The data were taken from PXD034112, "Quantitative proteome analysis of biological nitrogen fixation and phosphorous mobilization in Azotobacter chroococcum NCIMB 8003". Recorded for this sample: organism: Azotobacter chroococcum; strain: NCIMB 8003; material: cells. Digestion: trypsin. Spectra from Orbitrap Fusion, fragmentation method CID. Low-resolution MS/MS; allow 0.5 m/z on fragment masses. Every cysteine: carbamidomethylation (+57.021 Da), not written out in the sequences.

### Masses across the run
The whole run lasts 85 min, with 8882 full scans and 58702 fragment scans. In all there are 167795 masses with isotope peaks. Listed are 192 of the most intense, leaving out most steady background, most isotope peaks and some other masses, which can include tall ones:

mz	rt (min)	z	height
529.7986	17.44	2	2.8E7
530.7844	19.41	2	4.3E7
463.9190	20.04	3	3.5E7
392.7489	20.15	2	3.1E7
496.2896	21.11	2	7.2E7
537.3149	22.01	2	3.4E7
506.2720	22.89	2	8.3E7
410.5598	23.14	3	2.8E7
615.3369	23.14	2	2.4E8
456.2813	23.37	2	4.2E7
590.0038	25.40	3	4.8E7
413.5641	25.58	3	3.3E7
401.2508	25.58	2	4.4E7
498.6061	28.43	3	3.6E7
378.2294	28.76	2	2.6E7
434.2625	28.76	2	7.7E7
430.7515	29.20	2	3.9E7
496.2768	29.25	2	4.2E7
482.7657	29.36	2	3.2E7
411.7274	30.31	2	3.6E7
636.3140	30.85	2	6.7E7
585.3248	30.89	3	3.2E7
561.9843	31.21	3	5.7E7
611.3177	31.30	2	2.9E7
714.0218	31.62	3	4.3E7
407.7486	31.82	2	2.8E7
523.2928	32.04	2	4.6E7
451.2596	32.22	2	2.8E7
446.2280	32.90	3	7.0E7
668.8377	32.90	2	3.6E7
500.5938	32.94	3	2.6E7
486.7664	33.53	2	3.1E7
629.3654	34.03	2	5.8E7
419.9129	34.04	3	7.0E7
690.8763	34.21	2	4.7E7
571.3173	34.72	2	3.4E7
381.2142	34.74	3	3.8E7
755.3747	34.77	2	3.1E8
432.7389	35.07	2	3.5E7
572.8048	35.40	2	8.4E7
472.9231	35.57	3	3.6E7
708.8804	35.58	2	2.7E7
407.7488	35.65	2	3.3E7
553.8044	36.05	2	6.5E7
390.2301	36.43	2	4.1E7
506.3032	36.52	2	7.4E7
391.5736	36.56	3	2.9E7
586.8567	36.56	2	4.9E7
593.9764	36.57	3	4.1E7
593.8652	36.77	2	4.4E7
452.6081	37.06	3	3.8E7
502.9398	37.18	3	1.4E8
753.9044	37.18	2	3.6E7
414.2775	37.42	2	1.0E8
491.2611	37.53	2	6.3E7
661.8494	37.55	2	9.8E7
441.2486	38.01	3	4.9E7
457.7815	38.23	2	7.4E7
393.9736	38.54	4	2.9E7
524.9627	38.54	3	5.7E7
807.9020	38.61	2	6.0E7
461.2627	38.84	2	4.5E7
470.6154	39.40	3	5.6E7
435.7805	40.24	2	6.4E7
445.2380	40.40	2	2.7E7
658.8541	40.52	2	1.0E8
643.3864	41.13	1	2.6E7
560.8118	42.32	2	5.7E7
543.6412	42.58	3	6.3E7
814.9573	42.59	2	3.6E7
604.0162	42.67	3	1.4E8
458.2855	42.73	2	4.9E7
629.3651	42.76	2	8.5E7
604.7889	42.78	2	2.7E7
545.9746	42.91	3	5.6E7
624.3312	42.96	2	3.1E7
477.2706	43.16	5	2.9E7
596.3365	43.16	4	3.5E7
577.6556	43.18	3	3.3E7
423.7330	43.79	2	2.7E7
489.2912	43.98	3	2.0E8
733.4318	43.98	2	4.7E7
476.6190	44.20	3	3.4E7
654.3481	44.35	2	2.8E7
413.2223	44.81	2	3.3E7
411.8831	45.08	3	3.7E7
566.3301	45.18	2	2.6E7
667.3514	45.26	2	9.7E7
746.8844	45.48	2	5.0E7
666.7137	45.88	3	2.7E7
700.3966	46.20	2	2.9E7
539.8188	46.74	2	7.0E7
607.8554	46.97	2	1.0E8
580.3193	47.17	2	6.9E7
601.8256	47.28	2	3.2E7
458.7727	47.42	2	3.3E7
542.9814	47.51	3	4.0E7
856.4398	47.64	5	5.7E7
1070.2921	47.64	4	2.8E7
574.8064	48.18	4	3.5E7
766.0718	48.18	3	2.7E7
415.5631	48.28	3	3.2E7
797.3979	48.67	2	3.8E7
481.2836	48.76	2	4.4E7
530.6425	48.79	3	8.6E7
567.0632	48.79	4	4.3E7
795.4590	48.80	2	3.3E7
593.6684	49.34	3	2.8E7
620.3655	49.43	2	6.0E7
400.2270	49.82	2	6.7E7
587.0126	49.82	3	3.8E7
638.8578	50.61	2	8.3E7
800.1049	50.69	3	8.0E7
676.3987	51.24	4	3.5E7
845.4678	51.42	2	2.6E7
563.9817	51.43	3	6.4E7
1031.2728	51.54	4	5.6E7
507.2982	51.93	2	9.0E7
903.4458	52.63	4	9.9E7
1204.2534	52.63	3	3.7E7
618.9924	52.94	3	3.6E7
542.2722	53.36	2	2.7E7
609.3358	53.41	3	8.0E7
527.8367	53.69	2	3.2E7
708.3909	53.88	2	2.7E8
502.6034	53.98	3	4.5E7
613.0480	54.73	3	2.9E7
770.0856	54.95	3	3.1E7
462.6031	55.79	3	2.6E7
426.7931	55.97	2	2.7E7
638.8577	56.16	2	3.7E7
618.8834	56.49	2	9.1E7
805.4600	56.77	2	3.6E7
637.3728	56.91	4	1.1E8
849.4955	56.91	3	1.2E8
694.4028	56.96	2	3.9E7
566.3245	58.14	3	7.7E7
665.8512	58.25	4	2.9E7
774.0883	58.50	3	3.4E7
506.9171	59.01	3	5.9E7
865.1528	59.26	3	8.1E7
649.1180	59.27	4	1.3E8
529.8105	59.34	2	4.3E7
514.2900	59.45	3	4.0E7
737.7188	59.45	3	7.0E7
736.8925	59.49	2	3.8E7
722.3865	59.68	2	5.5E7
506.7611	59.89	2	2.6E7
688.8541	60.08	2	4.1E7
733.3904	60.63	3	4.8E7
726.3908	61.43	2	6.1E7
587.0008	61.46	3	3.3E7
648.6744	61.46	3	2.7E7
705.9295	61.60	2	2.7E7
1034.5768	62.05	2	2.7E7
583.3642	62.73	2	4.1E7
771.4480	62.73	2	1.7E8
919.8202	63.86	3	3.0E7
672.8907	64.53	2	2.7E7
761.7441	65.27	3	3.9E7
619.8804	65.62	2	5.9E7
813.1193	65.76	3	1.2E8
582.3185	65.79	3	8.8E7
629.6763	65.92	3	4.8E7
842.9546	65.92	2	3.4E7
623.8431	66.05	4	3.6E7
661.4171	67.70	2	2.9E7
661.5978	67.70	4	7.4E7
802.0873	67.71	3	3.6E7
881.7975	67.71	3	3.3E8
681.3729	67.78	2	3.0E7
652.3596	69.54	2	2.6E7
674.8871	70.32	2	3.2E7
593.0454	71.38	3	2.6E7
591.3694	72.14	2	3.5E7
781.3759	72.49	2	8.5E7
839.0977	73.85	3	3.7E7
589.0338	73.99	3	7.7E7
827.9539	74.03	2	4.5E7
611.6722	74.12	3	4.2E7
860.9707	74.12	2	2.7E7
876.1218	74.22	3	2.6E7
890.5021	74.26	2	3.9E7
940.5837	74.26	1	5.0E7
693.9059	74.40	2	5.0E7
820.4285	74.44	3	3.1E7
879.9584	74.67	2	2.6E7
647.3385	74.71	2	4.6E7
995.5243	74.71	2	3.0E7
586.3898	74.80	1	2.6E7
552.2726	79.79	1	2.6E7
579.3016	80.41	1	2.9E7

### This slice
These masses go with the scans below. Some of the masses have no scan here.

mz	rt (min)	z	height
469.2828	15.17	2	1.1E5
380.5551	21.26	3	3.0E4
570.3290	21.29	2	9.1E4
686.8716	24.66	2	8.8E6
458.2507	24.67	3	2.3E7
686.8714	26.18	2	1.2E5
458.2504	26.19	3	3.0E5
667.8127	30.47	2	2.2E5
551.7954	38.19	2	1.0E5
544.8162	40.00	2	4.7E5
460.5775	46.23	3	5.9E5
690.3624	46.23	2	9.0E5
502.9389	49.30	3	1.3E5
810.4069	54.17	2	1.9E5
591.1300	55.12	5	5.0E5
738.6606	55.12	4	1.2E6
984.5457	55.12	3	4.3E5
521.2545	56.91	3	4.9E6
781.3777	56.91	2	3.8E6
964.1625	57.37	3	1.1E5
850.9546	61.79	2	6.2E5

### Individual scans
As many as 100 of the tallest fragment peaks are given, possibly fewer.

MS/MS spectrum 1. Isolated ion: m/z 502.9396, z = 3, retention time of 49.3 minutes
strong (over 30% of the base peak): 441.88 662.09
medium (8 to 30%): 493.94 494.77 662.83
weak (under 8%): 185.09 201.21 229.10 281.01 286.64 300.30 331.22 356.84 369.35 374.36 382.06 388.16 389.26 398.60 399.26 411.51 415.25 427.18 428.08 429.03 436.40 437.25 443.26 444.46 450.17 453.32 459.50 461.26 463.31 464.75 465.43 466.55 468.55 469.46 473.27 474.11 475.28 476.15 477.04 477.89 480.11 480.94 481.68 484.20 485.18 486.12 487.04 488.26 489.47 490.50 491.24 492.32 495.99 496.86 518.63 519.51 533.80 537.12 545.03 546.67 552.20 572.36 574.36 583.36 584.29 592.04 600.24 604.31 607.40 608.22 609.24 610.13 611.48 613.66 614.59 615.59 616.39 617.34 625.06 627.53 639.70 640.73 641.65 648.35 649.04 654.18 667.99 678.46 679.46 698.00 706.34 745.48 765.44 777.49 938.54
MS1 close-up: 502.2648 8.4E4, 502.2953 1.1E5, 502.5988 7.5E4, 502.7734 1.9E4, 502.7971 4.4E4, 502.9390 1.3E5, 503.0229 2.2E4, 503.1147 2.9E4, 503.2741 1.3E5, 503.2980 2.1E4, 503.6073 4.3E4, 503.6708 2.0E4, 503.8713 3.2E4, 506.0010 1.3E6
Assigned peaks: none
What it could be: unknown

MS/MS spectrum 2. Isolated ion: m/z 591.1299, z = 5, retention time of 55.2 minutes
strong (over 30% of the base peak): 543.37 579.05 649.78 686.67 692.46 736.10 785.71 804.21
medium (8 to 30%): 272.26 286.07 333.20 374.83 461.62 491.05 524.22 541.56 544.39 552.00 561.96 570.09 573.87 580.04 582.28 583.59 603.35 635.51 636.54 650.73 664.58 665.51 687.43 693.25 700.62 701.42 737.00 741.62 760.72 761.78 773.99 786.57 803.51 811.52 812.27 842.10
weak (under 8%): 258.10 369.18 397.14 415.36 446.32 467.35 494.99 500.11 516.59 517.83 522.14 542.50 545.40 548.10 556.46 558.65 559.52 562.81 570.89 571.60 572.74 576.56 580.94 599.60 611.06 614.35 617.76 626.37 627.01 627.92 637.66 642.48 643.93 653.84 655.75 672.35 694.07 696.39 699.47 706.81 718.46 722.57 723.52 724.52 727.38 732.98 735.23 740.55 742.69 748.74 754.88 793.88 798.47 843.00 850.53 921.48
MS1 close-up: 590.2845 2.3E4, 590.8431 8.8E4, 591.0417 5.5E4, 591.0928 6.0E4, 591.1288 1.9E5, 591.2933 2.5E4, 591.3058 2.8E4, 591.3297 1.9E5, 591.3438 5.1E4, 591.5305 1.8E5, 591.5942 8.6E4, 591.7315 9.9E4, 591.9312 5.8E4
Assigned peaks: 785.71 b15^2, 543.37 y5, 736.10 b14^2, 579.05 y10^2, 686.67 y19^3, 635.51 y11^2, 700.62 b13^2, 842.10 b16^2, 524.22 b15^3, 741.62 y13^2, 272.26 y5^2, 544.39 y5 13C, 333.20 y3, 446.32 y4, 626.37 b6, 369.18 b3, 672.35 y6
What it could be:
1. RPDGSIIRFDGNAAVLLNNKQEPIGTR | 0.99

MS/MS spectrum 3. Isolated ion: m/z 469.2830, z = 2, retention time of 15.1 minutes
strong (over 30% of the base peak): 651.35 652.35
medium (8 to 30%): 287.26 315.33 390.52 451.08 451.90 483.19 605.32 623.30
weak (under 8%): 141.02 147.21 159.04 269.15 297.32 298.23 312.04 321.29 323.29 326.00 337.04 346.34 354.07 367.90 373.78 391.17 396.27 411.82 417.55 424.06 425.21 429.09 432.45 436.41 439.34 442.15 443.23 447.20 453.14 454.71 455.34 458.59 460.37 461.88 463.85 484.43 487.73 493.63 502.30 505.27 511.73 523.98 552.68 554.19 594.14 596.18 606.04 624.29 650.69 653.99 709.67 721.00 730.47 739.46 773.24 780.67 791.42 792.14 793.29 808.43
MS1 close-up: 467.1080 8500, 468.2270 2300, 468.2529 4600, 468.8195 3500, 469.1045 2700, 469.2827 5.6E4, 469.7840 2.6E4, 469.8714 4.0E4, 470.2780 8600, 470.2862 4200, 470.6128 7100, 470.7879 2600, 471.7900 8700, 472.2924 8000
Assigned peaks: 651.35 y7, 652.35 y7 13C, 390.52 y8^2, 315.33 y3, 605.32 b7-H2O, 623.30 b7, 287.26 b3, 483.19 y5, 791.42 b9, 455.34 b5, 269.15 b3-H2O, 554.19 y6, 159.04 b2, 147.21 y1, 298.23 y3-NH3, 141.02 b2-H2O, 624.29 b7 13C
What it could be:
1. SAKPAPAPAK | 0.99

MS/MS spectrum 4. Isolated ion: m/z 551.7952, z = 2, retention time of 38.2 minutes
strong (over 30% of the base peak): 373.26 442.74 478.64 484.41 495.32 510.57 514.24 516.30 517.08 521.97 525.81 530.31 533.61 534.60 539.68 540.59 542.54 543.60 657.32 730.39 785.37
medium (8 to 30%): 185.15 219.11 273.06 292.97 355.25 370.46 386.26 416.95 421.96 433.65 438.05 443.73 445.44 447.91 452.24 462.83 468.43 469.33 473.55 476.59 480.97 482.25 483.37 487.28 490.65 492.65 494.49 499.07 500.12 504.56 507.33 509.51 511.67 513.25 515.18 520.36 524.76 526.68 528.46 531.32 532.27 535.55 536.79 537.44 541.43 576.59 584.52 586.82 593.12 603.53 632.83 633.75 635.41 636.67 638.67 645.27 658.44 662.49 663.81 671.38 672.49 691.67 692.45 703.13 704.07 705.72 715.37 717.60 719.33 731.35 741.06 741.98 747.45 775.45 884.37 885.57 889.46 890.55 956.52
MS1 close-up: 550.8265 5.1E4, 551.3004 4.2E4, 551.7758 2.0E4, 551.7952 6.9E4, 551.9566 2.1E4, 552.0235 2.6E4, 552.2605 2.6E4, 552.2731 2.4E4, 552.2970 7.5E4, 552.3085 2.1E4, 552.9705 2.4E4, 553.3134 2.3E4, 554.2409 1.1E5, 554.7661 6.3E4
Assigned peaks: 542.54 precursor-H2O^2, 373.26 y3, 730.39 b6, 785.37 y6, 442.74 y7^2, 657.32 y5, 219.11 b2, 731.35 b6 13C, 355.25 y3-H2O, 956.52 b8
What it could be:
1. FAVQFHPEK | 0.99

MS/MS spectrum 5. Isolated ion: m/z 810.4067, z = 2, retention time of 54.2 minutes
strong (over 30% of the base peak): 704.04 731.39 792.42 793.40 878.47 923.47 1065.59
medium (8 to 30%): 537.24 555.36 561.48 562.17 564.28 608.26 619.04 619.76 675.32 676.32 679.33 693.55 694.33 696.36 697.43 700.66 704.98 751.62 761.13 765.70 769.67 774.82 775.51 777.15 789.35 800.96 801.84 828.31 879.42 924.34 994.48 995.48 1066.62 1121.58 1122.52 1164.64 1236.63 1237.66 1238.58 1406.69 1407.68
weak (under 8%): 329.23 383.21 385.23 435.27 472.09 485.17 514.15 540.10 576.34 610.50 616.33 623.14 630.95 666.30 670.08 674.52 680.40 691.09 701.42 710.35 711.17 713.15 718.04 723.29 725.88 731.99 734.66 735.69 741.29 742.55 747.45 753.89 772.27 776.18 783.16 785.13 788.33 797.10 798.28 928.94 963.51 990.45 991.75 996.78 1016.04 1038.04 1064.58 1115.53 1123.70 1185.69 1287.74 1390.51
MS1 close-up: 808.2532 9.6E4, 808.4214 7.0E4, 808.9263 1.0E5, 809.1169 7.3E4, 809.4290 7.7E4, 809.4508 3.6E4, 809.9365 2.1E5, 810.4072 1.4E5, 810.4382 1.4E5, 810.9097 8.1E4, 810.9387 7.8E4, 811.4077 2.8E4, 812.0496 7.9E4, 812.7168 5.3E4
Assigned peaks: 792.42 y7, 1065.59 y10, 793.40 y7 13C, 731.39 y14^2, 923.47 y8, 994.48 y9, 679.33 b8-H2O, 697.43 b8, 924.34 y8 13C, 537.24 b6-H2O, 555.36 b6, 608.26 b7-H2O, 828.31 b9, 1164.64 y11, 1066.62 y10 13C, 995.48 y9 13C, 385.23 b4, 1287.74 b13, 680.40 b8-H2O 13C
What it could be:
1. GTPEAVAAMPQSFTGR | 0.99

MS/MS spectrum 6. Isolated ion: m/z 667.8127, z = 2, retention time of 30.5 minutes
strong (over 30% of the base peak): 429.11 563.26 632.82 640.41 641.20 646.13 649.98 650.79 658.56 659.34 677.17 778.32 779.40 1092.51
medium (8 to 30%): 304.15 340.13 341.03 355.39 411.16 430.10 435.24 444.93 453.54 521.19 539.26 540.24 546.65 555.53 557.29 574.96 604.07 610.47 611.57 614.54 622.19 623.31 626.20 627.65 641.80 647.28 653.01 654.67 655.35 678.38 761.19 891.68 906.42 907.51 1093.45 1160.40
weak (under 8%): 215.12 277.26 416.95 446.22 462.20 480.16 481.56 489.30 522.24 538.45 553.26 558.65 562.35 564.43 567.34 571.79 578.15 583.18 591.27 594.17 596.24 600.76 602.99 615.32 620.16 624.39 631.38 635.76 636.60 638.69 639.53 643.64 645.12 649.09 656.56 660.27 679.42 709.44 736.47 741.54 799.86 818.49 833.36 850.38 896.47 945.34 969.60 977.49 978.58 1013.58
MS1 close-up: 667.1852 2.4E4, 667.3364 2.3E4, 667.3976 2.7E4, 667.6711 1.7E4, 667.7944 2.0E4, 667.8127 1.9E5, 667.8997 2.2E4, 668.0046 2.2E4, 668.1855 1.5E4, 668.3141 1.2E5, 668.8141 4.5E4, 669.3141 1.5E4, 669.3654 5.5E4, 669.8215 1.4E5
Assigned peaks: 778.32 y6, 658.56 precursor-H2O^2, 429.11 b4, 1092.51 y9, 779.40 y6 13C, 563.26 y4, 677.17 y5, 906.42 y7, 435.24 y3, 411.16 b4-H2O, 557.29 b5, 304.15 y2, 539.26 b5-H2O, 907.51 y7 13C, 340.13 b3-H2O, 1093.45 y9 13C, 546.65 y9^2, 1160.40 b10, 215.12 a2, 977.49 y8, 489.30 y8^2, 564.43 y4 13C, 978.58 y8 13C
What it could be:
1. EIDAQTNQMER | 0.99

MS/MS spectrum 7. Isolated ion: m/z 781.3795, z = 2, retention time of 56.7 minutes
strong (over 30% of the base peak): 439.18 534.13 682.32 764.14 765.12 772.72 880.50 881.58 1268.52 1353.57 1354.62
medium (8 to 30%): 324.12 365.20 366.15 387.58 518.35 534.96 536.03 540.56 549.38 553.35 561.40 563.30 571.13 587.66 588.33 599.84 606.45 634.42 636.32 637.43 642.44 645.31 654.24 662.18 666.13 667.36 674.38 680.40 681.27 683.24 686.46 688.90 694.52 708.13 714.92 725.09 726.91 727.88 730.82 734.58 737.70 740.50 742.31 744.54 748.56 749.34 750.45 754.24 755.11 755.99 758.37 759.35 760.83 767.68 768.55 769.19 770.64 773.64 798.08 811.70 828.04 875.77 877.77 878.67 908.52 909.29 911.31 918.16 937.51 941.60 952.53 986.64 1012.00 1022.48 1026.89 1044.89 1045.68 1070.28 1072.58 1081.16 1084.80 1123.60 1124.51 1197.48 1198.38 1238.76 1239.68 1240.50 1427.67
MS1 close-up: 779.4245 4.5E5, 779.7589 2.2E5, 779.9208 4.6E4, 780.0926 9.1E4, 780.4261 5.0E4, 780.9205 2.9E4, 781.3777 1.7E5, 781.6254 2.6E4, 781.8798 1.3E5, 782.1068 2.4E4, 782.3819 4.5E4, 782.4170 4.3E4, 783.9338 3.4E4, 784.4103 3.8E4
Assigned peaks: 772.72 precursor-H2O^2, 880.50 y8, 682.32 b6, 439.18 b4, 1353.57 y12, 1354.62 y12 13C, 1268.52 b12, 881.58 y8 13C, 683.24 b6 13C, 1238.76 y11, 1197.48 b11, 1239.68 y11 13C, 549.38 y5, 909.29 b8-NH3, 324.12 b3, 1123.60 y10, 654.24 a6, 553.35 b5, 636.32 y6, 365.20 y3
What it could be:
1. HADDNEPFSALAFK | 0.99

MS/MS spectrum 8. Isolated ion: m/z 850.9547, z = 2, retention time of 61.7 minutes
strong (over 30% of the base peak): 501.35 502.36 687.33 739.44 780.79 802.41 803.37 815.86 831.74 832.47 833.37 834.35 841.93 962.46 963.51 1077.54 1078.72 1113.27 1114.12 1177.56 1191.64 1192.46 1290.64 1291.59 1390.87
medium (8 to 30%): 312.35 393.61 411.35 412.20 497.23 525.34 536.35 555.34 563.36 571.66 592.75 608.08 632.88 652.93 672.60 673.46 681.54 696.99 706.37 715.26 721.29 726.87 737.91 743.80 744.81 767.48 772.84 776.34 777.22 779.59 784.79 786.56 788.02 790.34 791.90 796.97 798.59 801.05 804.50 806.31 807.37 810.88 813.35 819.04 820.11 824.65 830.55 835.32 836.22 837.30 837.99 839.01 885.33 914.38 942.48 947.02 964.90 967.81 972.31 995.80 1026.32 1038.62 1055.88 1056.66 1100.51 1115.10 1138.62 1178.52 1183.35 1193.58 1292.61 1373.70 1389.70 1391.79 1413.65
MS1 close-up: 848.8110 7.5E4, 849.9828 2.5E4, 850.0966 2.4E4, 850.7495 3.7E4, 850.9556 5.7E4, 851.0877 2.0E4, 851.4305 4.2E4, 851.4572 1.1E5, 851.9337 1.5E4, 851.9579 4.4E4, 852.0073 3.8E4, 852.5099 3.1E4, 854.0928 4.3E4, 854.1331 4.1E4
Assigned peaks: 1191.64 y10, 962.46 y8, 802.41 y7, 1290.64 y11, 501.35 y4, 1192.46 y10 13C, 803.37 y7 13C, 739.44 b7, 963.51 y8 13C, 841.93 precursor-H2O^2, 687.33 y6-H2O, 1077.54 y9, 312.35 b3, 411.35 b4, 1389.70 y12
What it could be:
1. TPIVVNDCPGFLVNR | 0.99

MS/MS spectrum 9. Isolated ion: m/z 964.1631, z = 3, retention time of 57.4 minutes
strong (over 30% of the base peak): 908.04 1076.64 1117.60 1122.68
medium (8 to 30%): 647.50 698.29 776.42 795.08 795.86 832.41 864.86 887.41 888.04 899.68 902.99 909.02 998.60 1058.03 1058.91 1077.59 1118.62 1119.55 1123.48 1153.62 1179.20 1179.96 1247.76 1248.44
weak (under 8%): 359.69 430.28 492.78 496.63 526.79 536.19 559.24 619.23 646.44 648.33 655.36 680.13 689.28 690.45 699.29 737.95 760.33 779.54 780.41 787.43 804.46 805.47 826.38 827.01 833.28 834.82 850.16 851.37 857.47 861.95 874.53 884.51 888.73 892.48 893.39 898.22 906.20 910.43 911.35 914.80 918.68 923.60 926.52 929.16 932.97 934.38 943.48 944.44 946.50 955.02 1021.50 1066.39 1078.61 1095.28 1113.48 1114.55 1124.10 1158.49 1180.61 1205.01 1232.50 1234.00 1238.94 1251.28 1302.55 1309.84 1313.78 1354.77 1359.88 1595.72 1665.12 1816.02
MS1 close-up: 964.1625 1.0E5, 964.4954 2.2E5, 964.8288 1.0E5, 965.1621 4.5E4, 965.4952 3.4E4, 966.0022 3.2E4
Assigned peaks: 908.04 y15^2, 1117.60 y9, 1122.68 y19^2, 1076.64 b10, 1058.03 y18^2, 1247.76 y21^2, 1118.62 y9 13C, 887.41 b16^2, 647.50 b6, 795.08 y13^2, 832.41 y21^3, 776.42 b7, 1077.59 b10 13C, 1179.20 y20^2, 902.99 y23^3, 648.33 b6 13C, 874.53 y7-H2O, 1232.50 y10, 892.48 y7
What it could be:
1. AILVHLEGQDPEAREDPQEFQELAR | 0.90

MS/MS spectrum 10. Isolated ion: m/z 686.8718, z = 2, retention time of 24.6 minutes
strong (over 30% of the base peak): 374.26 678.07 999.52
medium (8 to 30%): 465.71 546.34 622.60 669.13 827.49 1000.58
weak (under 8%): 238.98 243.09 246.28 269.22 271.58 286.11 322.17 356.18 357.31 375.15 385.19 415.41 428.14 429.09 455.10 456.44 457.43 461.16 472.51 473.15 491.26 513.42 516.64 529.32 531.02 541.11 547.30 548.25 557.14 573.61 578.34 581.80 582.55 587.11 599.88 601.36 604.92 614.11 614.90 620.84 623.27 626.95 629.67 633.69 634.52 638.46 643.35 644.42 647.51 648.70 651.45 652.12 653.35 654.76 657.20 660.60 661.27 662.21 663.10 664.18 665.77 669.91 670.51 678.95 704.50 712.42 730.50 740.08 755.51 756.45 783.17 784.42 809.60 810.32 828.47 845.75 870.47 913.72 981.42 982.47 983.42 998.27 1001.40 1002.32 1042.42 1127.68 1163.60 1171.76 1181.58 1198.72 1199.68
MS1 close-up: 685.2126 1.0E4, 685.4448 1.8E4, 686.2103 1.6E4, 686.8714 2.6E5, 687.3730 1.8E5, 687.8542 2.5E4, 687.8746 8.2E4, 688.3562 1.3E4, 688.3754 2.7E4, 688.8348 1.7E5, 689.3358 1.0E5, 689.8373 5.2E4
Assigned peaks: 678.07 precursor-H2O^2, 374.26 y3, 999.52 b9, 546.34 y5, 465.71 y8^2, 1000.58 b9 13C, 622.60 y11^2, 827.49 b7, 828.47 b7 13C, 981.42 b9-H2O, 547.30 y5 13C, 661.27 y6, 643.35 y6-H2O, 375.15 y3 13C, 356.18 y3-H2O, 712.42 b6, 1198.72 b11, 644.42 y6-H2O 13C, 1199.68 b11 13C
What it could be:
1. EALELRDGDKAR | 0.99

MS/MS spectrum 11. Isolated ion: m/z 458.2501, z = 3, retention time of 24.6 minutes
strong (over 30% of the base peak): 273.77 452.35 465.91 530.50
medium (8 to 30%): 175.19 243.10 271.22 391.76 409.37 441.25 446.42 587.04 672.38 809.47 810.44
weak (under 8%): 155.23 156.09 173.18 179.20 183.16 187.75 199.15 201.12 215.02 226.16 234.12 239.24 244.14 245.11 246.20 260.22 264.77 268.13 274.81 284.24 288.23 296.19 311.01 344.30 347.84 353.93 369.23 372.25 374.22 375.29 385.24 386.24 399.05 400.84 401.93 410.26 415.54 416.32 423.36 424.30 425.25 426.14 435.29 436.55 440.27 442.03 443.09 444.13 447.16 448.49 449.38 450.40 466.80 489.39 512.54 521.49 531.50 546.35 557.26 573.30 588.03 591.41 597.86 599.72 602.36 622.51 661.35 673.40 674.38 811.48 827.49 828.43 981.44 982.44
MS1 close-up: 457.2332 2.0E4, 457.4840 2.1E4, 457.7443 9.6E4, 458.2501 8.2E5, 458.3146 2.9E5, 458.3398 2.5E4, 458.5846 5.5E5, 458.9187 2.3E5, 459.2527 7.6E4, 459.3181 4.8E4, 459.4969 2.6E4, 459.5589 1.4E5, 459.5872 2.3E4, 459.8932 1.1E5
Same neutral mass as scan 10, at another charge and at about the same time. Recurring here: scan 10's b7, y3, y6 and y8^2.
Assigned peaks: 452.35 precursor-H2O^3, 465.91 y8^2, 530.50 y9^2, 809.47 b7-H2O, 587.04 y10^2, 409.37 y7^2, 391.76 y10^3, 810.44 b7-H2O 13C, 175.19 y1, 374.22 y3, 246.20 y2, 296.19 b3-H2O, 425.25 b4-H2O, 187.75 y3^2, 661.35 y6, 827.49 b7, 375.29 y3 13C, 426.14 b4-H2O 13C, 828.43 b7 13C
What it could be:
1. EALELRDGDKAR | 0.99

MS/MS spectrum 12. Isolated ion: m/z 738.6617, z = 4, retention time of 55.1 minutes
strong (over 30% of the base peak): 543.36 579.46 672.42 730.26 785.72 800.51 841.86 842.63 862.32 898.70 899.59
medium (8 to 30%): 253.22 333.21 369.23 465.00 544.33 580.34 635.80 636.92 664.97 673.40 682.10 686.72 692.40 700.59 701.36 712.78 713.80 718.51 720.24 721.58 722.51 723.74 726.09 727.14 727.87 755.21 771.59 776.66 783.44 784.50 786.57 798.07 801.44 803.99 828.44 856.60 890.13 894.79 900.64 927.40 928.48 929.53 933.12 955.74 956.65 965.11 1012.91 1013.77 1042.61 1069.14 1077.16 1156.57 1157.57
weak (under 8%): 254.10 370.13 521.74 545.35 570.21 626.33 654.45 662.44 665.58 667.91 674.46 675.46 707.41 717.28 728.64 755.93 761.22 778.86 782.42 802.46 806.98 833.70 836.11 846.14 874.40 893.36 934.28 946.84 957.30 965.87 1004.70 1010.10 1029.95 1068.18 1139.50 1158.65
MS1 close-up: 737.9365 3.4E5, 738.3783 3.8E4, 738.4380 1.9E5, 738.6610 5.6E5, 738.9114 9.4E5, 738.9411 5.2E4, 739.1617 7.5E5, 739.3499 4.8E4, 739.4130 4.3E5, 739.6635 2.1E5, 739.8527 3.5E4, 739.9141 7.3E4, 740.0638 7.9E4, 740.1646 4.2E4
The same neutral mass as scan 2, in a different charge state and at about the same time. The peaks in common include scan 2's b3, b6, b13^2, b15^2, b16^2, y3, y5 and y6.
Assigned peaks: 785.72 b15^2, 800.51 y7, 898.70 b17^2, 543.36 y5, 579.46 b10^2, 672.42 y6, 841.86 b16^2, 955.74 y18^2 or b18^2, 801.44 y7 13C, 1012.91 b19^2, 544.33 y5 13C, 369.23 b3, 783.44 y7-NH3, 700.59 b13^2, 1156.57 y10, 673.40 y6 13C, 784.50 y7-NH3 13C, 928.48 y8, 664.97 b12^2, 1042.61 y9 or b9, 465.00 y8^2, 333.21 y3, 782.42 y7-H2O, 654.45 y6-H2O, 370.13 b3 13C, 626.33 b6
What it could be:
1. RPDGSIIRFDGNAAVLLNNKQEPIGTR | 0.99

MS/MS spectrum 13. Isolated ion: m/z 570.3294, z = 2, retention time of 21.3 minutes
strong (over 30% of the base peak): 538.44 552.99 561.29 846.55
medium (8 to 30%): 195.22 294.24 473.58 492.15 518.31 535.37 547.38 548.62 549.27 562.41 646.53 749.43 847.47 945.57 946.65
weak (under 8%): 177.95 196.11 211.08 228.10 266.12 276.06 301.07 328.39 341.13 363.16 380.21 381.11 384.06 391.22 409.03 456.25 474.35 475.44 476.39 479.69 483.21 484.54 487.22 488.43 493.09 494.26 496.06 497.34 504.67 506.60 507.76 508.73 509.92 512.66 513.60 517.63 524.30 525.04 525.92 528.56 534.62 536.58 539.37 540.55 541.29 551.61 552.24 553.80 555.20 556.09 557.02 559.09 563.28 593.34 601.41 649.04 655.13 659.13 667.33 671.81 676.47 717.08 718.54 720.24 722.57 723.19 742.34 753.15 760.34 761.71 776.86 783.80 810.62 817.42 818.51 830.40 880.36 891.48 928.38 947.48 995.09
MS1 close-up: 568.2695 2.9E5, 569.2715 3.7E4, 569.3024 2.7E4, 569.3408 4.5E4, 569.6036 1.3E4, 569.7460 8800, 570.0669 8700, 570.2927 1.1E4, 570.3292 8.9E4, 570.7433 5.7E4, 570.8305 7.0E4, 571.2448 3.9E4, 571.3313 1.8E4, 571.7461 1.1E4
Assigned peaks: 846.55 y7, 561.29 precursor-H2O^2, 294.24 y2 or b3, 473.58 y8^2, 195.22 b2, 847.47 y7 13C, 945.57 y8, 547.38 y4, 646.53 y5, 946.65 y8 13C, 749.43 b7, 476.39 b5-H2O, 391.22 y3, 363.16 b4-H2O, 494.26 b5, 593.34 b6
What it could be:
1. GHVSLVRPM(ox)K | 0.98

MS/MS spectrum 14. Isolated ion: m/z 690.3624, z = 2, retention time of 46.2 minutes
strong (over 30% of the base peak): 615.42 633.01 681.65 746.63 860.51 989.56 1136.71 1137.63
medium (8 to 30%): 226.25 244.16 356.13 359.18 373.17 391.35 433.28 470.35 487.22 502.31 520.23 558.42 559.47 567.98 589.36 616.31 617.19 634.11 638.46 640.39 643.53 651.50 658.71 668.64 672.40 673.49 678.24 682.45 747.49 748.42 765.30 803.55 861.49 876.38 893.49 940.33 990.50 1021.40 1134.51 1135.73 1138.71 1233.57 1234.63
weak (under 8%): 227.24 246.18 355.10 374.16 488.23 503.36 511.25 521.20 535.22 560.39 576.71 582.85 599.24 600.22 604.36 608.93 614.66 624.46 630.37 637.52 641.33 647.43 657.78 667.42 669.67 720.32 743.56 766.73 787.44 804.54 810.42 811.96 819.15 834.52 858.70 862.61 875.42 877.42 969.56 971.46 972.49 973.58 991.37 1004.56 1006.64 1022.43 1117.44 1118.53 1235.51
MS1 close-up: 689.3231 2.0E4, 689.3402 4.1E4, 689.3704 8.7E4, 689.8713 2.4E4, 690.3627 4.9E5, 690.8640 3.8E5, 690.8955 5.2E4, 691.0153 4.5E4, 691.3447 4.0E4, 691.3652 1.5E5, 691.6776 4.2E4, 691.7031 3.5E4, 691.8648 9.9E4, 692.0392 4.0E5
Assigned peaks: 681.65 precursor-H2O^2, 1136.71 y10, 860.51 y8, 615.42 y6, 989.56 y9, 633.01 y11^2, 1137.63 y10 13C, 746.63 y7, 226.25 b2-H2O, 520.23 b4, 861.49 y8 13C, 391.35 b3, 990.50 y9 13C, 1233.57 b11, 1021.40 b9, 567.98 b10^2, 502.31 b4-H2O, 1134.51 b10, 373.17 b3-H2O, 747.49 y7 13C, 487.22 y4, 244.16 b2, 765.30 b6, 359.18 y3, 470.35 y4-NH3, 893.49 b8, 876.38 b8-NH3, 558.42 y5, 246.18 y2, 1004.56 b9-NH3, 1118.53 y10-H2O, 1117.44 b10-NH3, 1022.43 b9 13C, 521.20 b4 13C, 875.42 b8-H2O, 972.49 y9-NH3, 971.46 y9-H2O, 488.23 y4 13C, 877.42 b8-NH3 13C
What it could be:
1. DKFENMGAQLVK | 0.99

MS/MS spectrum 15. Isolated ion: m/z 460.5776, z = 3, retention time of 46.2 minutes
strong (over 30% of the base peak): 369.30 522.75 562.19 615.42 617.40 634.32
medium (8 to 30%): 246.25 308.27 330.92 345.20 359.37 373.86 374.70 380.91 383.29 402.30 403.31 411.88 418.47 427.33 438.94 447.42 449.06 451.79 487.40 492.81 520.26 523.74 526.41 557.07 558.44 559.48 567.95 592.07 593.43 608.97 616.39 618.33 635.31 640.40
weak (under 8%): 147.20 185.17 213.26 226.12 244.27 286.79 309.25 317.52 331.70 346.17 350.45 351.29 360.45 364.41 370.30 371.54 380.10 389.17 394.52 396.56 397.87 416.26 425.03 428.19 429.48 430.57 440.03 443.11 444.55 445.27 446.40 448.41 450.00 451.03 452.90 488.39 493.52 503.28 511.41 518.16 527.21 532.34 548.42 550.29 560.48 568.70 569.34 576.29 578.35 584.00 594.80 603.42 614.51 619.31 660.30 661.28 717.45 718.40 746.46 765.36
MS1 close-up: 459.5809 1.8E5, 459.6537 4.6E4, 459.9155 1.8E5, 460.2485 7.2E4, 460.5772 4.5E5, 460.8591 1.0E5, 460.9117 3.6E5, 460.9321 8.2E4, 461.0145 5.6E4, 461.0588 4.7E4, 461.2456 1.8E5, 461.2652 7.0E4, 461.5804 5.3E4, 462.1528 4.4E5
Same neutral mass as scan 14, at another charge and at about the same time. The peaks in common include scan 14's b6, b10^2, y2, y3, y4, y5, y6 and y7.
Assigned peaks: 615.42 y6, 634.32 b5, 617.40 b11^2, 383.29 b6^2, 558.44 y5, 616.39 y6 13C, 487.40 y4, 373.86 y7^2, 308.27 y6^2, 411.88 b7^2, 567.95 b10^2, 246.25 y2, 447.42 b8^2, 635.31 b5 13C, 359.37 y3, 520.26 b4, 765.36 b6, 147.20 y1, 488.39 y4 13C, 746.46 y7
What it could be:
1. DKFENMGAQLVK | 0.99

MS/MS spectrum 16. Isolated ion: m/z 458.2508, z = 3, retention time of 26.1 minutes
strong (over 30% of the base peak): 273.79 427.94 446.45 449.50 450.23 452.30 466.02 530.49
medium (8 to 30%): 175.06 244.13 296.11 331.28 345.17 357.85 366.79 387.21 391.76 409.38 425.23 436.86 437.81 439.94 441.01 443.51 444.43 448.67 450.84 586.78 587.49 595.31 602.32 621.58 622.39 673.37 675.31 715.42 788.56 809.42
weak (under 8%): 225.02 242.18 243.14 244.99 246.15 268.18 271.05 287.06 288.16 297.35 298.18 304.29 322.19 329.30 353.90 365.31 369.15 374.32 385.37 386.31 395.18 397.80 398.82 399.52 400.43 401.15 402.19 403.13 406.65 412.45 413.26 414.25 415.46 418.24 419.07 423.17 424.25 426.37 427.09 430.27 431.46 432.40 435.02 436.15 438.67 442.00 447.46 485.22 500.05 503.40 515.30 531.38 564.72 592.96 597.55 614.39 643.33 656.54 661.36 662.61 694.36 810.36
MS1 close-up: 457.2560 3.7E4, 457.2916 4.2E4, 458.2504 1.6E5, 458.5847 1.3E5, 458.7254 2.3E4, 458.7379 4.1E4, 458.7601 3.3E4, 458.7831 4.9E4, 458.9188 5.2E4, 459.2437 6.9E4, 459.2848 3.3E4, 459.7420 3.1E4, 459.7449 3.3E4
The same neutral mass as scan 10, in a different charge state, but 2 min later. Shared peaks include that scan's y3, y6 and y8^2.
Assigned peaks: 452.30 precursor-H2O^3, 273.79 y5^2, 530.49 y9^2, 466.02 y8^2, 409.38 y7^2, 809.42 b7-H2O, 586.78 y10^2, 391.76 y10^3, 331.28 y6^2, 425.23 b4-H2O, 296.11 b3-H2O, 175.06 y1, 810.36 b7-H2O 13C, 661.36 y6, 374.32 y3
What it could be:
1. EALELRDGDKAR | 0.99

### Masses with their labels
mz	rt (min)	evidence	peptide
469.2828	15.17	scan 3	SAKPAPAPAK
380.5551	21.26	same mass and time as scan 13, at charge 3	GHVSLVRPM(ox)K
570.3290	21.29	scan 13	GHVSLVRPM(ox)K
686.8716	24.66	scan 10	EALELRDGDKAR
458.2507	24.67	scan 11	EALELRDGDKAR
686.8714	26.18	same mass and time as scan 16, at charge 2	EALELRDGDKAR
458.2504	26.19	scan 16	EALELRDGDKAR
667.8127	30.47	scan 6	EIDAQTNQMER
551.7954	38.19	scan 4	FAVQFHPEK
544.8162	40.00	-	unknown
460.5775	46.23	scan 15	DKFENMGAQLVK
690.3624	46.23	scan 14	DKFENMGAQLVK
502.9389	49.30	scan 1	unknown
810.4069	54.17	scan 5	GTPEAVAAMPQSFTGR
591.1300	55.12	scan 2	RPDGSIIRFDGNAAVLLNNKQEPIGTR
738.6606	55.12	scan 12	RPDGSIIRFDGNAAVLLNNKQEPIGTR
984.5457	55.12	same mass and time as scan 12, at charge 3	RPDGSIIRFDGNAAVLLNNKQEPIGTR
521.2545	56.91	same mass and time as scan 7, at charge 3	HADDNEPFSALAFK
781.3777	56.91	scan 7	HADDNEPFSALAFK
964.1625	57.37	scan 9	AILVHLEGQDPEAREDPQEFQELAR
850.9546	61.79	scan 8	TPIVVNDCPGFLVNR